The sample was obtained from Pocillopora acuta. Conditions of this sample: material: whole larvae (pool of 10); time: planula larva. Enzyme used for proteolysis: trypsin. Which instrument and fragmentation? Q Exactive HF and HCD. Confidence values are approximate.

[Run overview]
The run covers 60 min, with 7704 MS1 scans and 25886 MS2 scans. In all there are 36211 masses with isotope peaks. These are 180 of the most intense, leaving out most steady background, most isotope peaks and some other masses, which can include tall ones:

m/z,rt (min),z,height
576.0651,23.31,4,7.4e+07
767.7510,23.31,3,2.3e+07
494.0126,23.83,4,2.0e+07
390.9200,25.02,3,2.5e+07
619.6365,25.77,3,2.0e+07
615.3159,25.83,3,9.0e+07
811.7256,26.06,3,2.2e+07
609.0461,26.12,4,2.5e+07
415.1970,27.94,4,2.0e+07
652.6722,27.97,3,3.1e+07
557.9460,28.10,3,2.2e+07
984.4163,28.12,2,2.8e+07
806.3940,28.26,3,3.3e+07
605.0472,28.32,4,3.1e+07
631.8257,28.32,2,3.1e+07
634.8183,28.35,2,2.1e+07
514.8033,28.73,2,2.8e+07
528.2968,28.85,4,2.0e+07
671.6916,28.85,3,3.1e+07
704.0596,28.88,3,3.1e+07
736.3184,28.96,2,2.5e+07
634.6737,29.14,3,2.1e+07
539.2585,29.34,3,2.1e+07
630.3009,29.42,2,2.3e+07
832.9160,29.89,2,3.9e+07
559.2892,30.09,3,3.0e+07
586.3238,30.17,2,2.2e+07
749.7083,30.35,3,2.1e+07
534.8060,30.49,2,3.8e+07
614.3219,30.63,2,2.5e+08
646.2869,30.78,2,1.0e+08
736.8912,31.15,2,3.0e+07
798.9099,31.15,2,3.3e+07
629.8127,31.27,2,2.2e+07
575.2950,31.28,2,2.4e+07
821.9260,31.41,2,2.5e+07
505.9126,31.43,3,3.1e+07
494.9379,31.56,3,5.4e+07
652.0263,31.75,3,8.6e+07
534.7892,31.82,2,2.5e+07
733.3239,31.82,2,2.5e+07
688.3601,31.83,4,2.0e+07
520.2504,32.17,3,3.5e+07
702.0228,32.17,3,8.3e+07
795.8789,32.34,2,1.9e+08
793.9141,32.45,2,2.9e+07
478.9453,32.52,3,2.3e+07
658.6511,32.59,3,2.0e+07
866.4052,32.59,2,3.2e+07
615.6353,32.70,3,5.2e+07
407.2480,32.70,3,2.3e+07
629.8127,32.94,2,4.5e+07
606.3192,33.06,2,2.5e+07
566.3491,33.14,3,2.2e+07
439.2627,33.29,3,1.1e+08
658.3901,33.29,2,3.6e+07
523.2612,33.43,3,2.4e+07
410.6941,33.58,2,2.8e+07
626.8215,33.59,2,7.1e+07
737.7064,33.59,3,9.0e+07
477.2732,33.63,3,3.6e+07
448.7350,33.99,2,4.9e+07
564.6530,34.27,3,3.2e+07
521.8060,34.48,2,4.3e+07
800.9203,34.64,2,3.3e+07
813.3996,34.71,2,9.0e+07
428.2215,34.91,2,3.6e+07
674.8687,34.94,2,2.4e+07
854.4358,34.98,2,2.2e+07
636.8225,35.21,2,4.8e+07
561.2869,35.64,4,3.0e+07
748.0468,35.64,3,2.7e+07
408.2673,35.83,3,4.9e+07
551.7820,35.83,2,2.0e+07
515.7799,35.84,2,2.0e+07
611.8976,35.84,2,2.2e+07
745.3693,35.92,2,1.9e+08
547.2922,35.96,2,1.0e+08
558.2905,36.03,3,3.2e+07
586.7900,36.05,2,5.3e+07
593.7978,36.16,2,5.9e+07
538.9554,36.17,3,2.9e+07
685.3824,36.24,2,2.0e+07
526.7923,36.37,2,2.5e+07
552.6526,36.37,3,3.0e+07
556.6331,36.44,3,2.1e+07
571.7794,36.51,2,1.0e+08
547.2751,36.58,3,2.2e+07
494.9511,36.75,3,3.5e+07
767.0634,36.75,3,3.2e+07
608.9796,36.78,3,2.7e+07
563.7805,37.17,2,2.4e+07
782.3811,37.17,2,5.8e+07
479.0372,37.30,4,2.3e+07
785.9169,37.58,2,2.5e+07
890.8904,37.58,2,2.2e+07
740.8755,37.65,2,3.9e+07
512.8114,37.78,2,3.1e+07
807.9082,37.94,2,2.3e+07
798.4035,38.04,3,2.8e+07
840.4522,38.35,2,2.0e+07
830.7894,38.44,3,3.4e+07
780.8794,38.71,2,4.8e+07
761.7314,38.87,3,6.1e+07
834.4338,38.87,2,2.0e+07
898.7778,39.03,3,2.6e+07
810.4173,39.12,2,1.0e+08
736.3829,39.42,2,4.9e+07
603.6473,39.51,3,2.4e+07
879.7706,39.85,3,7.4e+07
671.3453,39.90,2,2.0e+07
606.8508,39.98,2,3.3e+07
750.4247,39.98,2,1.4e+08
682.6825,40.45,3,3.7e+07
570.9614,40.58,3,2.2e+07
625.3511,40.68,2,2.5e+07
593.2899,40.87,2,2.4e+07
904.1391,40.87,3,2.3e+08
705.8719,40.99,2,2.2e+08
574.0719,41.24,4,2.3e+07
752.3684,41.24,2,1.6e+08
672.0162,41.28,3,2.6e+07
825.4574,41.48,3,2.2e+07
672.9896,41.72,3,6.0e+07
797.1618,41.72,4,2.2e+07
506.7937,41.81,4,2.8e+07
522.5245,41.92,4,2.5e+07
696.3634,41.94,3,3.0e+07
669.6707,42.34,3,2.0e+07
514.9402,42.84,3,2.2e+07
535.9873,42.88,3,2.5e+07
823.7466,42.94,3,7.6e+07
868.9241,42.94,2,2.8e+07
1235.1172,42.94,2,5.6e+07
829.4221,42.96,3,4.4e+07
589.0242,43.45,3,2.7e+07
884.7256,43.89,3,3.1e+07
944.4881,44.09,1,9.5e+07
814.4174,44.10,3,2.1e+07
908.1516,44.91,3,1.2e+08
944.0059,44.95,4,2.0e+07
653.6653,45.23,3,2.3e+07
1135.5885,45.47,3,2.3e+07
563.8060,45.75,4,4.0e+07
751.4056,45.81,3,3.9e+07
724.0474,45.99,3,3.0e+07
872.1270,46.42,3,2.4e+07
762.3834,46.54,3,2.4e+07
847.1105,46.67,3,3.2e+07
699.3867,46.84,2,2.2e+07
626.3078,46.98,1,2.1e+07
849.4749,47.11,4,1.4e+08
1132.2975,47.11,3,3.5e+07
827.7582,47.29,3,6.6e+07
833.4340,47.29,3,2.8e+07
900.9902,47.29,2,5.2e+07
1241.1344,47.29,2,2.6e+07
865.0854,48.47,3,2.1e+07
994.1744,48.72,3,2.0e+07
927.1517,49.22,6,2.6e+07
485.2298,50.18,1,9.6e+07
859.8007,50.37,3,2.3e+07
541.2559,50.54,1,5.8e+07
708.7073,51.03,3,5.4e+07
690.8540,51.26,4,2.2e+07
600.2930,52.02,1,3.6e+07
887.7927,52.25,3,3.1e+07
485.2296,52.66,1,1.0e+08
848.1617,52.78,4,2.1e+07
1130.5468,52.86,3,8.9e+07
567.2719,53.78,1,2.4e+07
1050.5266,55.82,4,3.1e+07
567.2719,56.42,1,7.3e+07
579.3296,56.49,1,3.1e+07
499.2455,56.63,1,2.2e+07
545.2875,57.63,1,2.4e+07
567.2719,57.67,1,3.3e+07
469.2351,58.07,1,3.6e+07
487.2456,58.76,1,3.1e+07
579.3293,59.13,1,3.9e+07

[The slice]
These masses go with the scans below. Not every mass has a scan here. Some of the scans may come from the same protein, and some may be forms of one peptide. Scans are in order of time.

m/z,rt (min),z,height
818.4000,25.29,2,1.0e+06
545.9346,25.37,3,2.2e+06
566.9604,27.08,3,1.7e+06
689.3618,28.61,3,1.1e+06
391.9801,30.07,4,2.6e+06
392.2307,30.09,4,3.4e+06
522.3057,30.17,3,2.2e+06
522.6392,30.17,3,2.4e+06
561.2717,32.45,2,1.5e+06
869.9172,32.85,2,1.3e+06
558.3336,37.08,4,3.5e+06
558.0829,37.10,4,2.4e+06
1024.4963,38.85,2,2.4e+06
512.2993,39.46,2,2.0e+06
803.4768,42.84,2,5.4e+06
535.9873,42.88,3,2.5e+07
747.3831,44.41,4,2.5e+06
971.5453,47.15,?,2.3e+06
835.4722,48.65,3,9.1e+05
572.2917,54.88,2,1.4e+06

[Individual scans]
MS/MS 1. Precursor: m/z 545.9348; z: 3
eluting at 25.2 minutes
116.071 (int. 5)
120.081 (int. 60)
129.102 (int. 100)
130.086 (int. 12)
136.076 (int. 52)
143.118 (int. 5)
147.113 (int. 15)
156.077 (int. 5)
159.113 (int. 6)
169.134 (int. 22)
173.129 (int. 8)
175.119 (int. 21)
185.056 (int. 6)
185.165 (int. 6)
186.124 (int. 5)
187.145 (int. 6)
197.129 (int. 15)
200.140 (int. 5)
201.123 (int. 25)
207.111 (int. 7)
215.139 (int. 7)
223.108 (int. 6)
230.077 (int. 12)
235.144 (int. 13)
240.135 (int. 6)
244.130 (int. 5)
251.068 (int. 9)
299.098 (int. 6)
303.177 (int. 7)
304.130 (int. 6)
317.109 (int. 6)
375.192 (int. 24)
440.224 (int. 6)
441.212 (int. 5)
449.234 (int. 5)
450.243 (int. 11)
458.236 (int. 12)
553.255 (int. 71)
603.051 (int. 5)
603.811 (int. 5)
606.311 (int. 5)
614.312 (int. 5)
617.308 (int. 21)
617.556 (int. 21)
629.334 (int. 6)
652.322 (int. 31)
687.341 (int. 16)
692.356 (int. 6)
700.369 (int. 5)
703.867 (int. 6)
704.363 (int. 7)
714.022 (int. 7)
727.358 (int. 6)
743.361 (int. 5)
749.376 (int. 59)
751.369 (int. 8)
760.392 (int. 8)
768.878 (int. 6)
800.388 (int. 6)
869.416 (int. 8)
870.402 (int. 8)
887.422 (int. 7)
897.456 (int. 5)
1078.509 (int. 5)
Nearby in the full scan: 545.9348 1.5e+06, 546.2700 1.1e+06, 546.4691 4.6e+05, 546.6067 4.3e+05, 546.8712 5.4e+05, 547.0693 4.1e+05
Candidate: DNSIKANGSPVCFGAR (highly likely)
Fragment matches:
* 175.119 = y1
* 303.177 = y3
* 450.243 = y4
* 553.255 = y5
* 652.322 = y6
* 749.376 = y7
* 375.192 = y7^2
* 1078.509 = y11
* 603.811 = y12^2
* 703.867 = y14^2
* 230.077 = b2
* 317.109 = b3
* 743.361 = b7
* 800.388 = b8
* 887.422 = b9
* 299.098 = b3-H2O
* 869.416 = b9-H2O
* 870.402 = b9-NH3
* 169.134 = internal PV-CO
* 173.129 = internal SI-CO
* 197.129 = internal PV
* 200.140 = internal KA
* 201.123 = internal SI
* 120.081 = imm. F
* 704.363 = y14^2 isotope

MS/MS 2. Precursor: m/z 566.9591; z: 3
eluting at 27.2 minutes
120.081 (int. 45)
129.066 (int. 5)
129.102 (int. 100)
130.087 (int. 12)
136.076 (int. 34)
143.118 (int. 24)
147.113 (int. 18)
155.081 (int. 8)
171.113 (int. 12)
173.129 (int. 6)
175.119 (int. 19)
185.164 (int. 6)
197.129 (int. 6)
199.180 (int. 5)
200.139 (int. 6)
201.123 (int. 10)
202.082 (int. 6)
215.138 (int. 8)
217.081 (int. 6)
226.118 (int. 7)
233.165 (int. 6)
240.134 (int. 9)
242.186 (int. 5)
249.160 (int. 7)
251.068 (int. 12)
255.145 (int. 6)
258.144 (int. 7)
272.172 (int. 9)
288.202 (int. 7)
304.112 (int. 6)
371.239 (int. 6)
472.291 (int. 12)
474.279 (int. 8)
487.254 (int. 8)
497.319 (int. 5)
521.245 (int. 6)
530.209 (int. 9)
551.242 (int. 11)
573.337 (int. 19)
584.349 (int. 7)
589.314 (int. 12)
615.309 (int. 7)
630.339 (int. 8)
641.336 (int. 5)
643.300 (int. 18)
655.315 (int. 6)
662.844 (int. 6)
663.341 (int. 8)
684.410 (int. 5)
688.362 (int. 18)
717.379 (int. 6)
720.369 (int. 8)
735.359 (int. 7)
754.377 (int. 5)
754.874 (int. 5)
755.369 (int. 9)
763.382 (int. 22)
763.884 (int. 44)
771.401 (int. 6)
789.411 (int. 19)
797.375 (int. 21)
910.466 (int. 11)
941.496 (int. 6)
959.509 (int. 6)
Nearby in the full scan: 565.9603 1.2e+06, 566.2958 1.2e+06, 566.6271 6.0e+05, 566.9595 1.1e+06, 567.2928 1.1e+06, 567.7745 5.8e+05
Candidate: KGDNDIPGLTDTTVPR (almost certain)
Fragment matches:
* 175.119 = y1
* 272.172 = y2
* 371.239 = y3
* 472.291 = y4
* 573.337 = y5
* 688.362 = y6
* 789.411 = y7
* 959.509 = y9
* 643.300 = b6
* 797.375 = b8
* 910.466 = b9
* 255.145 = y2-NH3
* 771.401 = y7-H2O
* 941.496 = y9-H2O
* 754.377 = b15-NH3^2
* 615.309 = a6
* 754.874 = b15-NH3^2 isotope
* 755.369 = b15-NH3^2 2nd isotope

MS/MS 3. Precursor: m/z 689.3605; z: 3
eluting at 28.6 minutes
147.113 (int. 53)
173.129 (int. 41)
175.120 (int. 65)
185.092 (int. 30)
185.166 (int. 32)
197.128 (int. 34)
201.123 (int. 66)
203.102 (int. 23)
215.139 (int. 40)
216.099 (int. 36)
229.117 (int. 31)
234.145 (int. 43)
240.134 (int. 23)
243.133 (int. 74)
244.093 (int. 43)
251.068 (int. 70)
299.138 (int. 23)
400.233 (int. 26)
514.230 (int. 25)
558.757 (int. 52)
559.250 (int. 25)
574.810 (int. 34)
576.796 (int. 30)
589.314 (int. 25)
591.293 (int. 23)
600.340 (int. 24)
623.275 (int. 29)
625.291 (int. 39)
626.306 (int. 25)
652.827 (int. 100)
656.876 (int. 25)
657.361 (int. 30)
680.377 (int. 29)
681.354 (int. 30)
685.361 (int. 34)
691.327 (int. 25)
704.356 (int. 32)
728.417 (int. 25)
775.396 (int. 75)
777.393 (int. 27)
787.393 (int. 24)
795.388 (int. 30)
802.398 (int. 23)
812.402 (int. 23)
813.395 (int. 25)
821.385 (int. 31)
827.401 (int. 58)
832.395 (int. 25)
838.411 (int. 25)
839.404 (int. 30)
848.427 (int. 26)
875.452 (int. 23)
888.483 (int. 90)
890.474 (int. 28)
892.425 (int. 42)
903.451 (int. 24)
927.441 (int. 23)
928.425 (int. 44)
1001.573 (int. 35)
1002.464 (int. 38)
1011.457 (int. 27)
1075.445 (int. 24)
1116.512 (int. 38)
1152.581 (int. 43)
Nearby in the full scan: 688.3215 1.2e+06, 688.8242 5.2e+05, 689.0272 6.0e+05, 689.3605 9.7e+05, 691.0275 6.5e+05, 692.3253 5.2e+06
Candidate: DIRDGKYSQ[Deamidated]ILANNLESK with an M+1 precursor (about even); else DIRDGKYSQILANNLESK with an M+2 precursor (less likely)
Fragment matches, taking the likeliest candidate:
* 147.113 = y1
* 234.145 = y2
* 704.356 = y6
* 775.396 = y7
* 888.483 = y8
* 1001.573 = y9
* 229.117 = b2
* 685.361 = b6
* 848.427 = b7
* 681.354 = b12^2
* 795.388 = b14^2
* 201.123 = a2

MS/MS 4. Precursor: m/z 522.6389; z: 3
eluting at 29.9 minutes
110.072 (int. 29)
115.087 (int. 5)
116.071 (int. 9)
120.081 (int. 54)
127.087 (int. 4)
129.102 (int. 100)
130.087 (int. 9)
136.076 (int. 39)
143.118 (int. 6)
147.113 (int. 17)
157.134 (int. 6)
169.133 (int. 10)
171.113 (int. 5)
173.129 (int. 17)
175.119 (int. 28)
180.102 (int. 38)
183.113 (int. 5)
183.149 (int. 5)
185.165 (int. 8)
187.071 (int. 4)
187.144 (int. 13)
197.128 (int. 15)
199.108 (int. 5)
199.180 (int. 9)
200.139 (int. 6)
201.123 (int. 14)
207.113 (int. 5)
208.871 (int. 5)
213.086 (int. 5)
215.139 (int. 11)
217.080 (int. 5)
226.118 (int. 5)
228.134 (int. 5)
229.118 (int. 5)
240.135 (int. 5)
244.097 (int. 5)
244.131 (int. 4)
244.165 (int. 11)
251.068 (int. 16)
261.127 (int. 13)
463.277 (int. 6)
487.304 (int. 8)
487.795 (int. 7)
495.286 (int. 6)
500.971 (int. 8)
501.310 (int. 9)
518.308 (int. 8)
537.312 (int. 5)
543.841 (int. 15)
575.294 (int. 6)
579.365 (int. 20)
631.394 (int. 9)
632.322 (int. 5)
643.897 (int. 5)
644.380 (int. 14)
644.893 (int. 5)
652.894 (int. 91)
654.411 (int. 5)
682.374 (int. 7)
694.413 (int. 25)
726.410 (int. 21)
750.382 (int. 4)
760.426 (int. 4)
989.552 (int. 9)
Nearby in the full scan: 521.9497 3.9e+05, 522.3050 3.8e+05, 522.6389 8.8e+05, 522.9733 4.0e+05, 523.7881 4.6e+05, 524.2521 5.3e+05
Candidate: IM[Oxidation]FALTSIKGVGRR with an M+1 precursor (highly likely)
Fragment matches:
* 175.119 = y1
* 543.841 = y10^2
* 579.365 = y11^2
* 652.894 = y12^2
* 726.410 = y13^2
* 261.127 = b2
* 644.380 = y12-NH3^2
* 694.413 = y13-CH4SO^2
* 197.128 = b2-CH4SO
* 500.971 = p-CH4SO^3
* 120.081 = imm. F
* 501.310 = p-CH4SO^3 isotope

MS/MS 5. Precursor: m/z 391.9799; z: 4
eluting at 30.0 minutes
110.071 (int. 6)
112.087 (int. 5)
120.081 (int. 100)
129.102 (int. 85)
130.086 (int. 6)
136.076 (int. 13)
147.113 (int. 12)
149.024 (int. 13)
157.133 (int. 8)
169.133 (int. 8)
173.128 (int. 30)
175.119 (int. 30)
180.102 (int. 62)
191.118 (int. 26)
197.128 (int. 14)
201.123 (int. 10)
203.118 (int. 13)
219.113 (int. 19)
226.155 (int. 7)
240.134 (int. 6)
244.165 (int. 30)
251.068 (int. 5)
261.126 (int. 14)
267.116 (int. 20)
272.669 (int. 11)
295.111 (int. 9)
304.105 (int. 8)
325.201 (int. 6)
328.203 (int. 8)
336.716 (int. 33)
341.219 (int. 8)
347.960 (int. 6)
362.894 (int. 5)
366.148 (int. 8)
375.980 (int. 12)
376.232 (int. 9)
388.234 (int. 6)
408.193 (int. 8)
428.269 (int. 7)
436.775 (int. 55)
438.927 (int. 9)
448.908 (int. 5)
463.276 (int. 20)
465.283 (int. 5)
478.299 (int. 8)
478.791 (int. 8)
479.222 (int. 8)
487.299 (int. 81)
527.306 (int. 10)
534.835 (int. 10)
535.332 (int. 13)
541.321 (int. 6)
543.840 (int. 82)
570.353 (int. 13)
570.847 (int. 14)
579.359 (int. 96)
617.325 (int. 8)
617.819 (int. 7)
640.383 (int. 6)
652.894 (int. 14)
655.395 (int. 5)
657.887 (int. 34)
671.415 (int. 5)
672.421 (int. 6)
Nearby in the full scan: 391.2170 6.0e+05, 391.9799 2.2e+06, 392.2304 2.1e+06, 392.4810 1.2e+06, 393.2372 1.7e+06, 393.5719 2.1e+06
Candidate: IM[Oxidation]FALTSIKGVGRR (almost certain)
Fragment matches:
* 175.119 = y1
* 130.086 = y3^3
* 272.669 = y5^2
* 672.421 = y6
* 336.716 = y6^2
* 436.775 = y8^2
* 487.299 = y9^2
* 325.201 = y9^3
* 543.840 = y10^2
* 362.894 = y10^3
* 579.359 = y11^2
* 652.894 = y12^2
* 261.126 = b2
* 408.193 = b3
* 527.306 = y5-NH3
* 655.395 = y6-NH3
* 328.203 = y6-NH3^2
* 478.299 = y9-H2O^2
* 478.791 = y9-NH3^2
* 534.835 = y10-H2O^2
* 535.332 = y10-NH3^2
* 570.353 = y11-H2O^2
* 570.847 = y11-NH3^2
* 197.128 = b2-CH4SO
* 375.980 = p-CH4SO^4
* 173.128 = internal SI-CO
* 191.118 = internal FA-CO
* 201.123 = internal SI
* 219.113 = internal FA
* 267.116 = internal M[Oxidation]F-CO
* 295.111 = internal M[Oxidation]F
* 366.148 = internal M[Oxidation]FA
* 112.087 = imm. R-NH3
* 120.081 = imm. F
* 376.232 = p-CH4SO^4 isotope

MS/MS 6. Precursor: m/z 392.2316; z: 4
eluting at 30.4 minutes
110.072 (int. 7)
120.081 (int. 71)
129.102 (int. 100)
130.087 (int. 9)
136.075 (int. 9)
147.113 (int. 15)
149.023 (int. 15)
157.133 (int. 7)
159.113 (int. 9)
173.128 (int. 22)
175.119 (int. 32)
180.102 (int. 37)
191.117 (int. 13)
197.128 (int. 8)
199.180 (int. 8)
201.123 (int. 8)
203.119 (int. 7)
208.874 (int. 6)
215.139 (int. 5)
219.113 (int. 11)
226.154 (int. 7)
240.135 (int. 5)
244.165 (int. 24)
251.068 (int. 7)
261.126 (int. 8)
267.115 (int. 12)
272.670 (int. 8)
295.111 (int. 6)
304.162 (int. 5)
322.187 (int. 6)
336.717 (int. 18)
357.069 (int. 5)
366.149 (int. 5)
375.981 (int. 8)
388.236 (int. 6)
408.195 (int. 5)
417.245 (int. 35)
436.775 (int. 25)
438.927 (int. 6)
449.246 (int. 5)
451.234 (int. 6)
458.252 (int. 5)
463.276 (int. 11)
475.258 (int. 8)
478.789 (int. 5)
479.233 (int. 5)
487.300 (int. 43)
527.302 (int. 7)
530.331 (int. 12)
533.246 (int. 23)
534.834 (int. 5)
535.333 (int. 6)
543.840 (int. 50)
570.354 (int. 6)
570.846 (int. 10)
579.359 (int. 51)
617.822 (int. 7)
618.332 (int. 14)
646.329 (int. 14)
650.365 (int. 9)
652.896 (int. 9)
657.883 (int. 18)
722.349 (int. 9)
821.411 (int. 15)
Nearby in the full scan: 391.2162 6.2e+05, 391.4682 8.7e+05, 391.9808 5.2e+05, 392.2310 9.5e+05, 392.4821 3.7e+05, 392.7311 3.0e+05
Candidate: IM[Oxidation]FALTSIKGVGRR with an M+1 precursor (almost certain)
Fragment matches:
* 175.119 = y1
* 388.236 = y3
* 130.087 = y3^3
* 272.670 = y5^2
* 336.717 = y6^2
* 436.775 = y8^2
* 487.300 = y9^2
* 543.840 = y10^2
* 579.359 = y11^2
* 652.896 = y12^2
* 261.126 = b2
* 408.195 = b3
* 479.233 = b4
* 527.302 = y5-NH3
* 478.789 = y9-NH3^2
* 534.834 = y10-H2O^2
* 535.333 = y10-NH3^2
* 570.354 = y11-H2O^2
* 570.846 = y11-NH3^2
* 197.128 = b2-CH4SO
* 451.234 = a4
* 375.981 = p-CH4SO^4
* 366.149 = internal M[Oxidation]FA
* 120.081 = imm. F

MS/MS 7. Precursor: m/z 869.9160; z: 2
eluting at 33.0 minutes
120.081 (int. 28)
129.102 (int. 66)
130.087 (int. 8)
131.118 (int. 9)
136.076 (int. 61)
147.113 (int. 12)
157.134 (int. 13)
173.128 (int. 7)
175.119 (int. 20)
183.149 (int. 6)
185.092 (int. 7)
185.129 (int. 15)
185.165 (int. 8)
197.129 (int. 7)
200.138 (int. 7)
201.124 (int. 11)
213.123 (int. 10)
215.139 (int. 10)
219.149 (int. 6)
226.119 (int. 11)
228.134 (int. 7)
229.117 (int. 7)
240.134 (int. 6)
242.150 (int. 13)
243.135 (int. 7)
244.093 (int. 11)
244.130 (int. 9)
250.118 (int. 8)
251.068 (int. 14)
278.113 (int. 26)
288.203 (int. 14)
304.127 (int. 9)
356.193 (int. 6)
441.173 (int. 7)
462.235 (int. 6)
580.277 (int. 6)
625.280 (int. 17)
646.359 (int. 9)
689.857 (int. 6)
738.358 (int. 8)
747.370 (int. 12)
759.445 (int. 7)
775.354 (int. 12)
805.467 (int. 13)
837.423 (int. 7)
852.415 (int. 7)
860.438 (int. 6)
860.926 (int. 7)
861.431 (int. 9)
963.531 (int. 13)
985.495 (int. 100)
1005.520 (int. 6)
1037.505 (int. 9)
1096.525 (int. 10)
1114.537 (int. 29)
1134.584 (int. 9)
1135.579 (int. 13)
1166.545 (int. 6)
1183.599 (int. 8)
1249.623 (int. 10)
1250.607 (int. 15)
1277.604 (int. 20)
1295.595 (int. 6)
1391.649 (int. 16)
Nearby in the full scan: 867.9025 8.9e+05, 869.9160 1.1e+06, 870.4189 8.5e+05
Candidate: ALYNYEPINEDELR (almost certain)
Fragment matches:
* 175.119 = y1
* 288.203 = y2
* 775.354 = y6
* 985.495 = y8
* 1114.537 = y9
* 1277.604 = y10
* 1391.649 = y11
* 185.129 = b2
* 462.235 = b4
* 1096.525 = y9-H2O
* 157.134 = a2
* 136.076 = imm. Y

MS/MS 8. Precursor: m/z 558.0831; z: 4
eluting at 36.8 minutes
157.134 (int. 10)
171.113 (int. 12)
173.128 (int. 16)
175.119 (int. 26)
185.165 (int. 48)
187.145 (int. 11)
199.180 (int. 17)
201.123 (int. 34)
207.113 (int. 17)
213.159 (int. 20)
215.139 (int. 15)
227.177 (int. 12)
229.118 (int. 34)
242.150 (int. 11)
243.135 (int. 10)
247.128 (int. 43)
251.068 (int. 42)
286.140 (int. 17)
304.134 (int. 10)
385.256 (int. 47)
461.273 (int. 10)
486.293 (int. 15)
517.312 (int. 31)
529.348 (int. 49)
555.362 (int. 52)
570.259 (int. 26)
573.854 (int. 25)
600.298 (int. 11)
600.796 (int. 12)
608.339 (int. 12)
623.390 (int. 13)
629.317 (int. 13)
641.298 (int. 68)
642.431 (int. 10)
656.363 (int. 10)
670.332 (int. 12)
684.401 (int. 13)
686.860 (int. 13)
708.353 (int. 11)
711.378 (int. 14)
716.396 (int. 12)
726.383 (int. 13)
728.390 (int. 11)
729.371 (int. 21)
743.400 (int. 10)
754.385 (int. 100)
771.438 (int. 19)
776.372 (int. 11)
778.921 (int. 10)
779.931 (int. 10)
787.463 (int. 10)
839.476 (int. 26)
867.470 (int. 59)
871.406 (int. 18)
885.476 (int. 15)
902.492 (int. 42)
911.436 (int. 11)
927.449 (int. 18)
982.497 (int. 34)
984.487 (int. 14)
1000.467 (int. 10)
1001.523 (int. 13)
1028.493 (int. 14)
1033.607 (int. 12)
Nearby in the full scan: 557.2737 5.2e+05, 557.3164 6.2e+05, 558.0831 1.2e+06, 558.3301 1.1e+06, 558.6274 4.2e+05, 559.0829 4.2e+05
Candidate: IQSHKGVLGIIVVNSEGIPIR (almost certain)
Fragment matches:
* 175.119 = y1
* 385.256 = y3
* 555.362 = y5
* 684.401 = y6
* 771.438 = y7
* 885.476 = y8
* 242.150 = b2
* 1033.607 = b10
* 517.312 = b10^2
* 573.854 = b11^2
* 623.390 = b12^2
* 867.470 = y8-H2O

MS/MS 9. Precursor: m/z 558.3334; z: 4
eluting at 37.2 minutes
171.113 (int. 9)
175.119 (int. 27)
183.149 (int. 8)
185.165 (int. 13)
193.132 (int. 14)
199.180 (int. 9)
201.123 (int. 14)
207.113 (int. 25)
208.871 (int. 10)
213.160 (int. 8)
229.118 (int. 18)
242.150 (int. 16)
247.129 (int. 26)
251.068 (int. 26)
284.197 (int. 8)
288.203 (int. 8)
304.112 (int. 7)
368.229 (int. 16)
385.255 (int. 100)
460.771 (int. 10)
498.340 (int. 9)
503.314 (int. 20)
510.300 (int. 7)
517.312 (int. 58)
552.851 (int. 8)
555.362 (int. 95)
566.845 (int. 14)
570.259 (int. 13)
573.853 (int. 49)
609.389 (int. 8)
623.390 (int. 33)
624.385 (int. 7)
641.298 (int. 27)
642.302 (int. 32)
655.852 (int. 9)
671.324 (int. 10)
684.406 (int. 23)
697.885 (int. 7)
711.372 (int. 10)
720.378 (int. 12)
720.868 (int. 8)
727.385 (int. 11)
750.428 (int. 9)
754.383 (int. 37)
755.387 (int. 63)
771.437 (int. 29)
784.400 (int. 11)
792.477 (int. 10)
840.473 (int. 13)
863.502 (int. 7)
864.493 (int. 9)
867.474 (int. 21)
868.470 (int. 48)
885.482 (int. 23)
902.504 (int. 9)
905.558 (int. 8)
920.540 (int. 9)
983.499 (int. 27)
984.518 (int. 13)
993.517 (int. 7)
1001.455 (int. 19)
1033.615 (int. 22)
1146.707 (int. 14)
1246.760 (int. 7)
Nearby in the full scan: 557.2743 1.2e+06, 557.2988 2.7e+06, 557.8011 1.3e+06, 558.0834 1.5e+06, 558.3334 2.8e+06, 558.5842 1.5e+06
Candidate: IQSHKGVLGIIVVNSEGIPIR with an M+1 precursor (almost certain)
Fragment matches:
* 175.119 = y1
* 288.203 = y2
* 385.255 = y3
* 193.132 = y3^2
* 498.340 = y4
* 555.362 = y5
* 684.406 = y6
* 771.437 = y7
* 885.482 = y8
* 242.150 = b2
* 750.428 = b7
* 863.502 = b8
* 920.540 = b9
* 460.771 = b9^2
* 1033.615 = b10
* 517.312 = b10^2
* 1146.707 = b11
* 573.853 = b11^2
* 623.390 = b12^2
* 368.229 = y3-NH3
* 867.474 = y8-H2O
* 171.113 = internal LG
* 185.165 = internal VL-CO
* 213.160 = internal VL
* 284.197 = internal LGI
* 868.470 = y8-H2O isotope

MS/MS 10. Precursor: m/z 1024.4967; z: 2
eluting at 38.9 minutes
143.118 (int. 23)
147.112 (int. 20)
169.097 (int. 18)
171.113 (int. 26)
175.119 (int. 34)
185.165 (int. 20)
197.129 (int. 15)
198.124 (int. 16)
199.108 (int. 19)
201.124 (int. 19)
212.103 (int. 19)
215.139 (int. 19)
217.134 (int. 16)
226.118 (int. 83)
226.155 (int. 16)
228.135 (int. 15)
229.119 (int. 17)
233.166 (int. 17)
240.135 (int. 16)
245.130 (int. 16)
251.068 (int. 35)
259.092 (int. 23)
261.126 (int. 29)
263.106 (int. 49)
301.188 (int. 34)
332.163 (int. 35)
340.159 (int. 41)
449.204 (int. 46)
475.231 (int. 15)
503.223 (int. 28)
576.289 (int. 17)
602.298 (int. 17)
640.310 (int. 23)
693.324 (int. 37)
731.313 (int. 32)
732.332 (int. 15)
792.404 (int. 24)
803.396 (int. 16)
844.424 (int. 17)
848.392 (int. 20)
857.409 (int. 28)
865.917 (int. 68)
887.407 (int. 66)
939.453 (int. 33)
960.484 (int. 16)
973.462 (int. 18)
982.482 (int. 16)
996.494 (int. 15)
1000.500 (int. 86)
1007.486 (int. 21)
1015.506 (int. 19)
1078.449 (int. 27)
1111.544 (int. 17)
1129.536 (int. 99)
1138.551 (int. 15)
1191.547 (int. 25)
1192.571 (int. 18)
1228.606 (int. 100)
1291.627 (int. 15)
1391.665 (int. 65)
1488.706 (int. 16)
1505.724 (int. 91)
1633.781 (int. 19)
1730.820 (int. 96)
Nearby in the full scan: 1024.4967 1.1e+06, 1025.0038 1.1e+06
Candidate: GIFPQNYVEIRPVEEEE (almost certain)
Fragment matches:
* 731.313 = y6
* 887.407 = y7
* 1000.500 = y8
* 1129.536 = y9
* 1228.606 = y10
* 1391.665 = y11
* 1505.724 = y12
* 1633.781 = y13
* 1730.820 = y14
* 865.917 = y14^2
* 939.453 = y15^2
* 171.113 = b2
* 259.092 = y2-H2O
* 982.482 = y8-H2O
* 1111.544 = y9-H2O
* 1488.706 = y12-NH3
* 857.409 = y14-NH3^2
* 640.310 = b6-NH3
* 143.118 = a2
* 1015.506 = p-H2O^2
* 197.129 = internal PV
* 198.124 = internal PQ-CO
* 201.124 = internal VE-CO
* 217.134 = internal FP-CO
* 226.118 = internal PQ
* 229.119 = internal VE
* 245.130 = internal FP
* 340.159 = internal PQN
* 503.223 = internal PQNY
* 602.298 = internal PQNYV

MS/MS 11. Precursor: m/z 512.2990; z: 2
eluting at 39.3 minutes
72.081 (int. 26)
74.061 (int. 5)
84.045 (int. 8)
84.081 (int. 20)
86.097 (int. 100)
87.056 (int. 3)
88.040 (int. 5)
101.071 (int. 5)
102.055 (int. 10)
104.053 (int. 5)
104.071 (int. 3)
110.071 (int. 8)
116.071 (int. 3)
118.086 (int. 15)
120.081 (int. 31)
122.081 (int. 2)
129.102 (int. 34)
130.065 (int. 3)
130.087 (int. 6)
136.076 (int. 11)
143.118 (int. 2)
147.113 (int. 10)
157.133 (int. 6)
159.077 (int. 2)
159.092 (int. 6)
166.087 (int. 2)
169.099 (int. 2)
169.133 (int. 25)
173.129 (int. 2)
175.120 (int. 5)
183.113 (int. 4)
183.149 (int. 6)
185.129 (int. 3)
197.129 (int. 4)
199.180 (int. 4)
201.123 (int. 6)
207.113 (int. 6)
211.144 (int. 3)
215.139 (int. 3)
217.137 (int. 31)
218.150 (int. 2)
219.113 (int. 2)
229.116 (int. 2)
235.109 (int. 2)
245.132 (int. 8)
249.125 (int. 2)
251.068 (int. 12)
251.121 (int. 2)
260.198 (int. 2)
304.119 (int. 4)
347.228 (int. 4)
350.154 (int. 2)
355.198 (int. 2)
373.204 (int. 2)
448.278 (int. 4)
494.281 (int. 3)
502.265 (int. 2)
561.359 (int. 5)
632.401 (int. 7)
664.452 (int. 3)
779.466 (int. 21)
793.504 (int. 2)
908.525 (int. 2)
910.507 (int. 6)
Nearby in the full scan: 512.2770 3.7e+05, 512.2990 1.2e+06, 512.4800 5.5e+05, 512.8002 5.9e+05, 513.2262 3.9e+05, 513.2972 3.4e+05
Candidate: IMFALTSIK (almost certain)
Fragment matches:
* 147.113 = y1
* 260.198 = y2
* 347.228 = y3
* 448.278 = y4
* 561.359 = y5
* 632.401 = y6
* 779.466 = y7
* 910.507 = y8
* 245.132 = b2
* 129.102 = y1-H2O
* 130.087 = y1-NH3
* 217.137 = a2
* 157.133 = internal AL-CO
* 173.129 = internal SI-CO
* 183.113 = internal SI-H2O
* 185.129 = internal AL
* 197.129 = internal LT-H2O
* 201.123 = internal SI
* 215.139 = internal LT
* 219.113 = internal FA
* 350.154 = internal MFA
* 74.061 = imm. T
* 84.081 = imm. K-NH3
* 86.097 = imm. L/I
* 104.053 = imm. M
* 120.081 = imm. F

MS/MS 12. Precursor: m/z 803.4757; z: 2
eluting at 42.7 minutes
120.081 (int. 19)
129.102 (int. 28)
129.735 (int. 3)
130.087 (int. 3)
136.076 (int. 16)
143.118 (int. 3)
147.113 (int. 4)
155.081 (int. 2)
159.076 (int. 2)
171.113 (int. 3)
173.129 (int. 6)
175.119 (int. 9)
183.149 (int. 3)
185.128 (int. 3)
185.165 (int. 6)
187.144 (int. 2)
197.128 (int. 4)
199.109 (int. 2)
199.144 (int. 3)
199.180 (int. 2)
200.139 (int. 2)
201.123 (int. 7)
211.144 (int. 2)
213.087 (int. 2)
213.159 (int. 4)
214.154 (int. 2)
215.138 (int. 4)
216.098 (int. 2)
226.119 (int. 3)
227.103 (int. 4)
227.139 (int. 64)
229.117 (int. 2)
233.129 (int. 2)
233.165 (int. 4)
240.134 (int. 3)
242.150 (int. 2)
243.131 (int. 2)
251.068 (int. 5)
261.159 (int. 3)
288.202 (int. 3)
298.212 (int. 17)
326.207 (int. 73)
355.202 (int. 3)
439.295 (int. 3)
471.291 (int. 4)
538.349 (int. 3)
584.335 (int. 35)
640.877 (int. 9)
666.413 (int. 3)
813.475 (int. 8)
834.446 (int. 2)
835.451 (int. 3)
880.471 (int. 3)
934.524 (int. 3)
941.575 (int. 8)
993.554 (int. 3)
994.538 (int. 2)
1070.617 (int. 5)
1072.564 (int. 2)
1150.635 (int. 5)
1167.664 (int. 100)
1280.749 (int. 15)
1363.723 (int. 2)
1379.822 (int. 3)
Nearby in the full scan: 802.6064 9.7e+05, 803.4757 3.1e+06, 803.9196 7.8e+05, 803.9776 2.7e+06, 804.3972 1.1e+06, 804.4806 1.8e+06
Candidate: [Acetyl]-ALVIPEKFQHILR (almost certain)
Fragment matches:
* 175.119 = y1
* 288.202 = y2
* 538.349 = y4
* 666.413 = y5
* 813.475 = y6
* 941.575 = y7
* 471.291 = y7^2
* 1070.617 = y8
* 1167.664 = y9
* 584.335 = y9^2
* 1280.749 = y10
* 640.877 = y10^2
* 1379.822 = y11
* 227.139 = b2
* 326.207 = b3
* 439.295 = b4
* 1150.635 = y9-NH3
* 199.144 = a2
* 298.212 = a3
* 183.149 = internal IP-CO
* 185.165 = internal LV-CO
* 199.109 = internal PE-CO
* 211.144 = internal IP
* 213.159 = internal LV
* 227.103 = internal PE
* 120.081 = imm. F

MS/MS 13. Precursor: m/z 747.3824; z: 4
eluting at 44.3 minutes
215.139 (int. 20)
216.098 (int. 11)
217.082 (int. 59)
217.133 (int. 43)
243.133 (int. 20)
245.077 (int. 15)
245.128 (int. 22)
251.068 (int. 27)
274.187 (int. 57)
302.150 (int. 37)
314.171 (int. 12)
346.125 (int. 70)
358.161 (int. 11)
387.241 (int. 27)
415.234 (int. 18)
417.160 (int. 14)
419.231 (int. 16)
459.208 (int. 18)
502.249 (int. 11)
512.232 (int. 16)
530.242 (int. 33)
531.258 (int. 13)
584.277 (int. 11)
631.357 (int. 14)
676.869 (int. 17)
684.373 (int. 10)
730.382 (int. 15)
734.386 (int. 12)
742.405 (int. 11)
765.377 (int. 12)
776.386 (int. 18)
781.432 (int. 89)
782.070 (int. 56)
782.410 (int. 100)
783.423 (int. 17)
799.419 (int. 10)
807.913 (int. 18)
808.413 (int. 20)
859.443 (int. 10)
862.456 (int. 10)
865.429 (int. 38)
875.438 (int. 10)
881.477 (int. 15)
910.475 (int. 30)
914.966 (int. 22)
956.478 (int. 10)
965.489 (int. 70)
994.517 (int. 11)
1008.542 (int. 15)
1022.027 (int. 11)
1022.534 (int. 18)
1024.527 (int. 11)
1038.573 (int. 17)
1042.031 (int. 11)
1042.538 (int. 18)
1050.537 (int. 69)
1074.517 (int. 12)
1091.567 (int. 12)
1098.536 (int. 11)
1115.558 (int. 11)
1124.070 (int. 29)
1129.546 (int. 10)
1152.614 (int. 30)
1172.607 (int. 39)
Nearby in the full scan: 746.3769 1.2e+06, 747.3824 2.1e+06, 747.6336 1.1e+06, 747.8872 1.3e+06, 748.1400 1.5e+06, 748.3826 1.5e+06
Candidate: TDEIAIPFGITVDFDTVNKEPHSATLR (almost certain)
Fragment matches:
* 684.373 = y6
* 781.432 = y7
* 910.475 = y8
* 1038.573 = y9
* 1152.614 = y10
* 676.869 = y12^2
* 734.386 = y13^2
* 807.913 = y14^2
* 865.429 = y15^2
* 914.966 = y16^2
* 965.489 = y17^2
* 1022.027 = y18^2
* 1050.537 = y19^2
* 1124.070 = y20^2
* 1172.607 = y21^2
* 782.070 = y21^3
* 217.082 = b2
* 346.125 = b3
* 459.208 = b4
* 530.242 = b5
* 956.478 = y17-H2O^2
* 1042.031 = y19-NH3^2
* 1115.558 = y20-NH3^2
* 512.232 = b5-H2O
* 502.249 = a5
* 215.139 = internal IT
* 217.133 = internal PF-CO
* 243.133 = internal EI
* 245.077 = internal DE
* 245.128 = internal PF
* 302.150 = internal PFG
* 314.171 = internal EIA
* 358.161 = internal DEI
* 415.234 = internal IPFG
* 419.231 = internal FGIT
* 782.410 = y21^3 isotope
* 808.413 = y14^2 isotope
* 1022.534 = y18^2 isotope
* 1042.538 = y19-NH3^2 isotope

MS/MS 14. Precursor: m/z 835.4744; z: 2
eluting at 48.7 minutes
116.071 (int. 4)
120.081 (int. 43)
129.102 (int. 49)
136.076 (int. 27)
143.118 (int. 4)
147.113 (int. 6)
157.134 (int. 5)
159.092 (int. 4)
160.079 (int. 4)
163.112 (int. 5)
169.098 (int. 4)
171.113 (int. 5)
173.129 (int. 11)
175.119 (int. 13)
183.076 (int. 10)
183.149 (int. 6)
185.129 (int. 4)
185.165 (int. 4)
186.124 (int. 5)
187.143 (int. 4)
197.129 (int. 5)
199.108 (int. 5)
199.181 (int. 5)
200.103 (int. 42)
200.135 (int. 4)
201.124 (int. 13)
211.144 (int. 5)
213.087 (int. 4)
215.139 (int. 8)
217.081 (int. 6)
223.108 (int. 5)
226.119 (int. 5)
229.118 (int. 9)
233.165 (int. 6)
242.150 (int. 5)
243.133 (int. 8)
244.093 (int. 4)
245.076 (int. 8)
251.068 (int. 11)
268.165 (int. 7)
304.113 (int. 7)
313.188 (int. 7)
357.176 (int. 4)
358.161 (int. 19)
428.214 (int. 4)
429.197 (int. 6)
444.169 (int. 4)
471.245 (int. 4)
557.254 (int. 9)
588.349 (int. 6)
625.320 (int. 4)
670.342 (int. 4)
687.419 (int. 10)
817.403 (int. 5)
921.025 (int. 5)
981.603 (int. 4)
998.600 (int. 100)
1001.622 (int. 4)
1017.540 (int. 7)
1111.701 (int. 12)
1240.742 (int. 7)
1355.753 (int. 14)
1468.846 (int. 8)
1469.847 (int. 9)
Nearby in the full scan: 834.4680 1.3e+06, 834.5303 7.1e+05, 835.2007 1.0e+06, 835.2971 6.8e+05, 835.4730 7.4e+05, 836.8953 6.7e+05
Candidate: AQIDELPTIVSNLVR with an M+2 precursor (almost certain)
Fragment matches:
* 175.119 = y1
* 588.349 = y5
* 687.419 = y6
* 998.600 = y9
* 1111.701 = y10
* 1240.742 = y11
* 1355.753 = y12
* 1468.846 = y13
* 200.103 = b2
* 313.188 = b3
* 428.214 = b4
* 557.254 = b5
* 670.342 = b6
* 183.076 = b2-NH3
* 357.176 = internal QID
* 358.161 = internal IDE
* 471.245 = internal IDEL
* 1469.847 = y13 isotope

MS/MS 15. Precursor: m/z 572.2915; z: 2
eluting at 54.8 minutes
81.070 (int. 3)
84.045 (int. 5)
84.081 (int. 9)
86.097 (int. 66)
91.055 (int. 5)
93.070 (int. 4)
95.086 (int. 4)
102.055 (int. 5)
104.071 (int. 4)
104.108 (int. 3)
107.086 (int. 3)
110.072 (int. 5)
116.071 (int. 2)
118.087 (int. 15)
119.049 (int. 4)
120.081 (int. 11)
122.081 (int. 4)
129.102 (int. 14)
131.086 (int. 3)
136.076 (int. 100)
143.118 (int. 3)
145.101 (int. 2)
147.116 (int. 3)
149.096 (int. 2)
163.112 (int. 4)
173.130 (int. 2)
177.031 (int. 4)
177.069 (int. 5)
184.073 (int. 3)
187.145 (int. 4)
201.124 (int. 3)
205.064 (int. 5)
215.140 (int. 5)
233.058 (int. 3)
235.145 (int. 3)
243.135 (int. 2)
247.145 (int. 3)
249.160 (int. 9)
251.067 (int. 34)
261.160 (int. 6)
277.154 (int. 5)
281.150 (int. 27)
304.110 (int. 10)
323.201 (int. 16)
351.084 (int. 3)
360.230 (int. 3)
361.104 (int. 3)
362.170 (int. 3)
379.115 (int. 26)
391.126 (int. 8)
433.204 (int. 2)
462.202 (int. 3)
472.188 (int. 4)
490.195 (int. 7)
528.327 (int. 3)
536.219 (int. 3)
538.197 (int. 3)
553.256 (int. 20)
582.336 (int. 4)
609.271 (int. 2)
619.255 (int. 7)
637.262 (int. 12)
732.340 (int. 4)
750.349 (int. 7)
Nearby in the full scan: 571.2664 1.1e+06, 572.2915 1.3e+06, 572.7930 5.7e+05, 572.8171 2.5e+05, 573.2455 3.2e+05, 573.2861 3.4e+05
Candidate: TCADVFILYV (highly likely)
Fragment matches:
* 118.087 = y1
* 281.150 = y2
* 205.064 = b2
* 391.126 = b4
* 490.195 = b5
* 637.262 = b6
* 750.349 = b7
* 472.188 = b5-H2O
* 619.255 = b6-H2O
* 732.340 = b7-H2O
* 177.069 = a2
* 462.202 = a5
* 609.271 = a6
* 247.145 = internal VF
* 249.160 = internal LY-CO
* 261.160 = internal FI
* 277.154 = internal LY
* 360.230 = internal VFI
* 362.170 = internal DVF
* 86.097 = imm. L/I
* 120.081 = imm. F
* 136.076 = imm. Y

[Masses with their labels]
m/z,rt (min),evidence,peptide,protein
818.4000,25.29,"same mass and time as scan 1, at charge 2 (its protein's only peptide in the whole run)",DNSIKANGSPVCFGAR,Uncharacterized protein (A0A3M6UTP1) (rests on one peptide)
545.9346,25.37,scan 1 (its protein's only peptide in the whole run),DNSIKANGSPVCFGAR,Uncharacterized protein (A0A3M6UTP1) (rests on one peptide)
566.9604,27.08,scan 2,KGDNDIPGLTDTTVPR,40S ribosomal protein S6 (A0A3M6TVB7)
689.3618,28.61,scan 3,DIRDGKYSQ[Deamidated]ILANNLESK with an M+1 precursor (uncertain),Small ribosomal subunit protein uS13 (A0A3M6V3V6)
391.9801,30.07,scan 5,IM[Oxidation]FALTSIKGVGRR,Small ribosomal subunit protein uS13 (A0A3M6V3V6)
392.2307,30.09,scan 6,IM[Oxidation]FALTSIKGVGRR with an M+1 precursor,Small ribosomal subunit protein uS13 (A0A3M6V3V6)
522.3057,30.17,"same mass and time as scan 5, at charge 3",IM[Oxidation]FALTSIKGVGRR,Small ribosomal subunit protein uS13 (A0A3M6V3V6)
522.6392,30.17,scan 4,IM[Oxidation]FALTSIKGVGRR with an M+1 precursor,Small ribosomal subunit protein uS13 (A0A3M6V3V6)
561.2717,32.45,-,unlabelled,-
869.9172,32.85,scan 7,ALYNYEPINEDELR,SH3 domain-containing protein (A0A3M6U387)
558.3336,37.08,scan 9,IQSHKGVLGIIVVNSEGIPIR with an M+1 precursor,Roadblock/LAMTOR2 domain-containing protein (A0A3M6TNW5)
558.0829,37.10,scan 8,IQSHKGVLGIIVVNSEGIPIR,Roadblock/LAMTOR2 domain-containing protein (A0A3M6TNW5)
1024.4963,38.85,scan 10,GIFPQNYVEIRPVEEEE,SH3 domain-containing protein (A0A3M6U387)
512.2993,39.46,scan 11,IMFALTSIK,Small ribosomal subunit protein uS13 (A0A3M6V3V6)
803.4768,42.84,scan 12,[Acetyl]-ALVIPEKFQHILR,Small ribosomal subunit protein uS13 (A0A3M6V3V6)
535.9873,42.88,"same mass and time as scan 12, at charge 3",[Acetyl]-ALVIPEKFQHILR,Small ribosomal subunit protein uS13 (A0A3M6V3V6)
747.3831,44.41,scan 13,TDEIAIPFGITVDFDTVNKEPHSATLR,Glycine--tRNA ligase (A0A3M6TVV1)
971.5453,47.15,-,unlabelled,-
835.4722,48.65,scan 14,AQIDELPTIVSNLVR with an M+2 precursor,Glycine--tRNA ligase (A0A3M6TVV1)
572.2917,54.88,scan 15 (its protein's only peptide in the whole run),TCADVFILYV,Uncharacterized protein (A0A3M6UTP1) (rests on one peptide)

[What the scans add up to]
- Scans 1 and 15: 2 peptides of Uncharacterized protein (pdam_00006171, A0A3M6UTP1, Pocillopora damicornis). These scans cover residues 25-40 and 305-314 of its 314 residues.
- Scans 3, 4, 5, 6, 11 and 12: 4 peptides of Small ribosomal subunit protein uS13 (pdam_00013747, A0A3M6V3V6, Pocillopora damicornis). These scans cover residues 2-14, 26-39 and 89-106 of its 153 residues.
- Scans 7 and 10: 2 peptides of SH3 domain-containing protein (pdam_00002603, A0A3M6U387, Pocillopora damicornis). These scans cover residues 704-720 and 947-960 of its 1000 residues.
- Scans 13 and 14: 2 peptides of Glycine--tRNA ligase (pdam_00008406, A0A3M6TVV1, Pocillopora damicornis). These scans cover residues 605-631 and 641-655 of its 678 residues.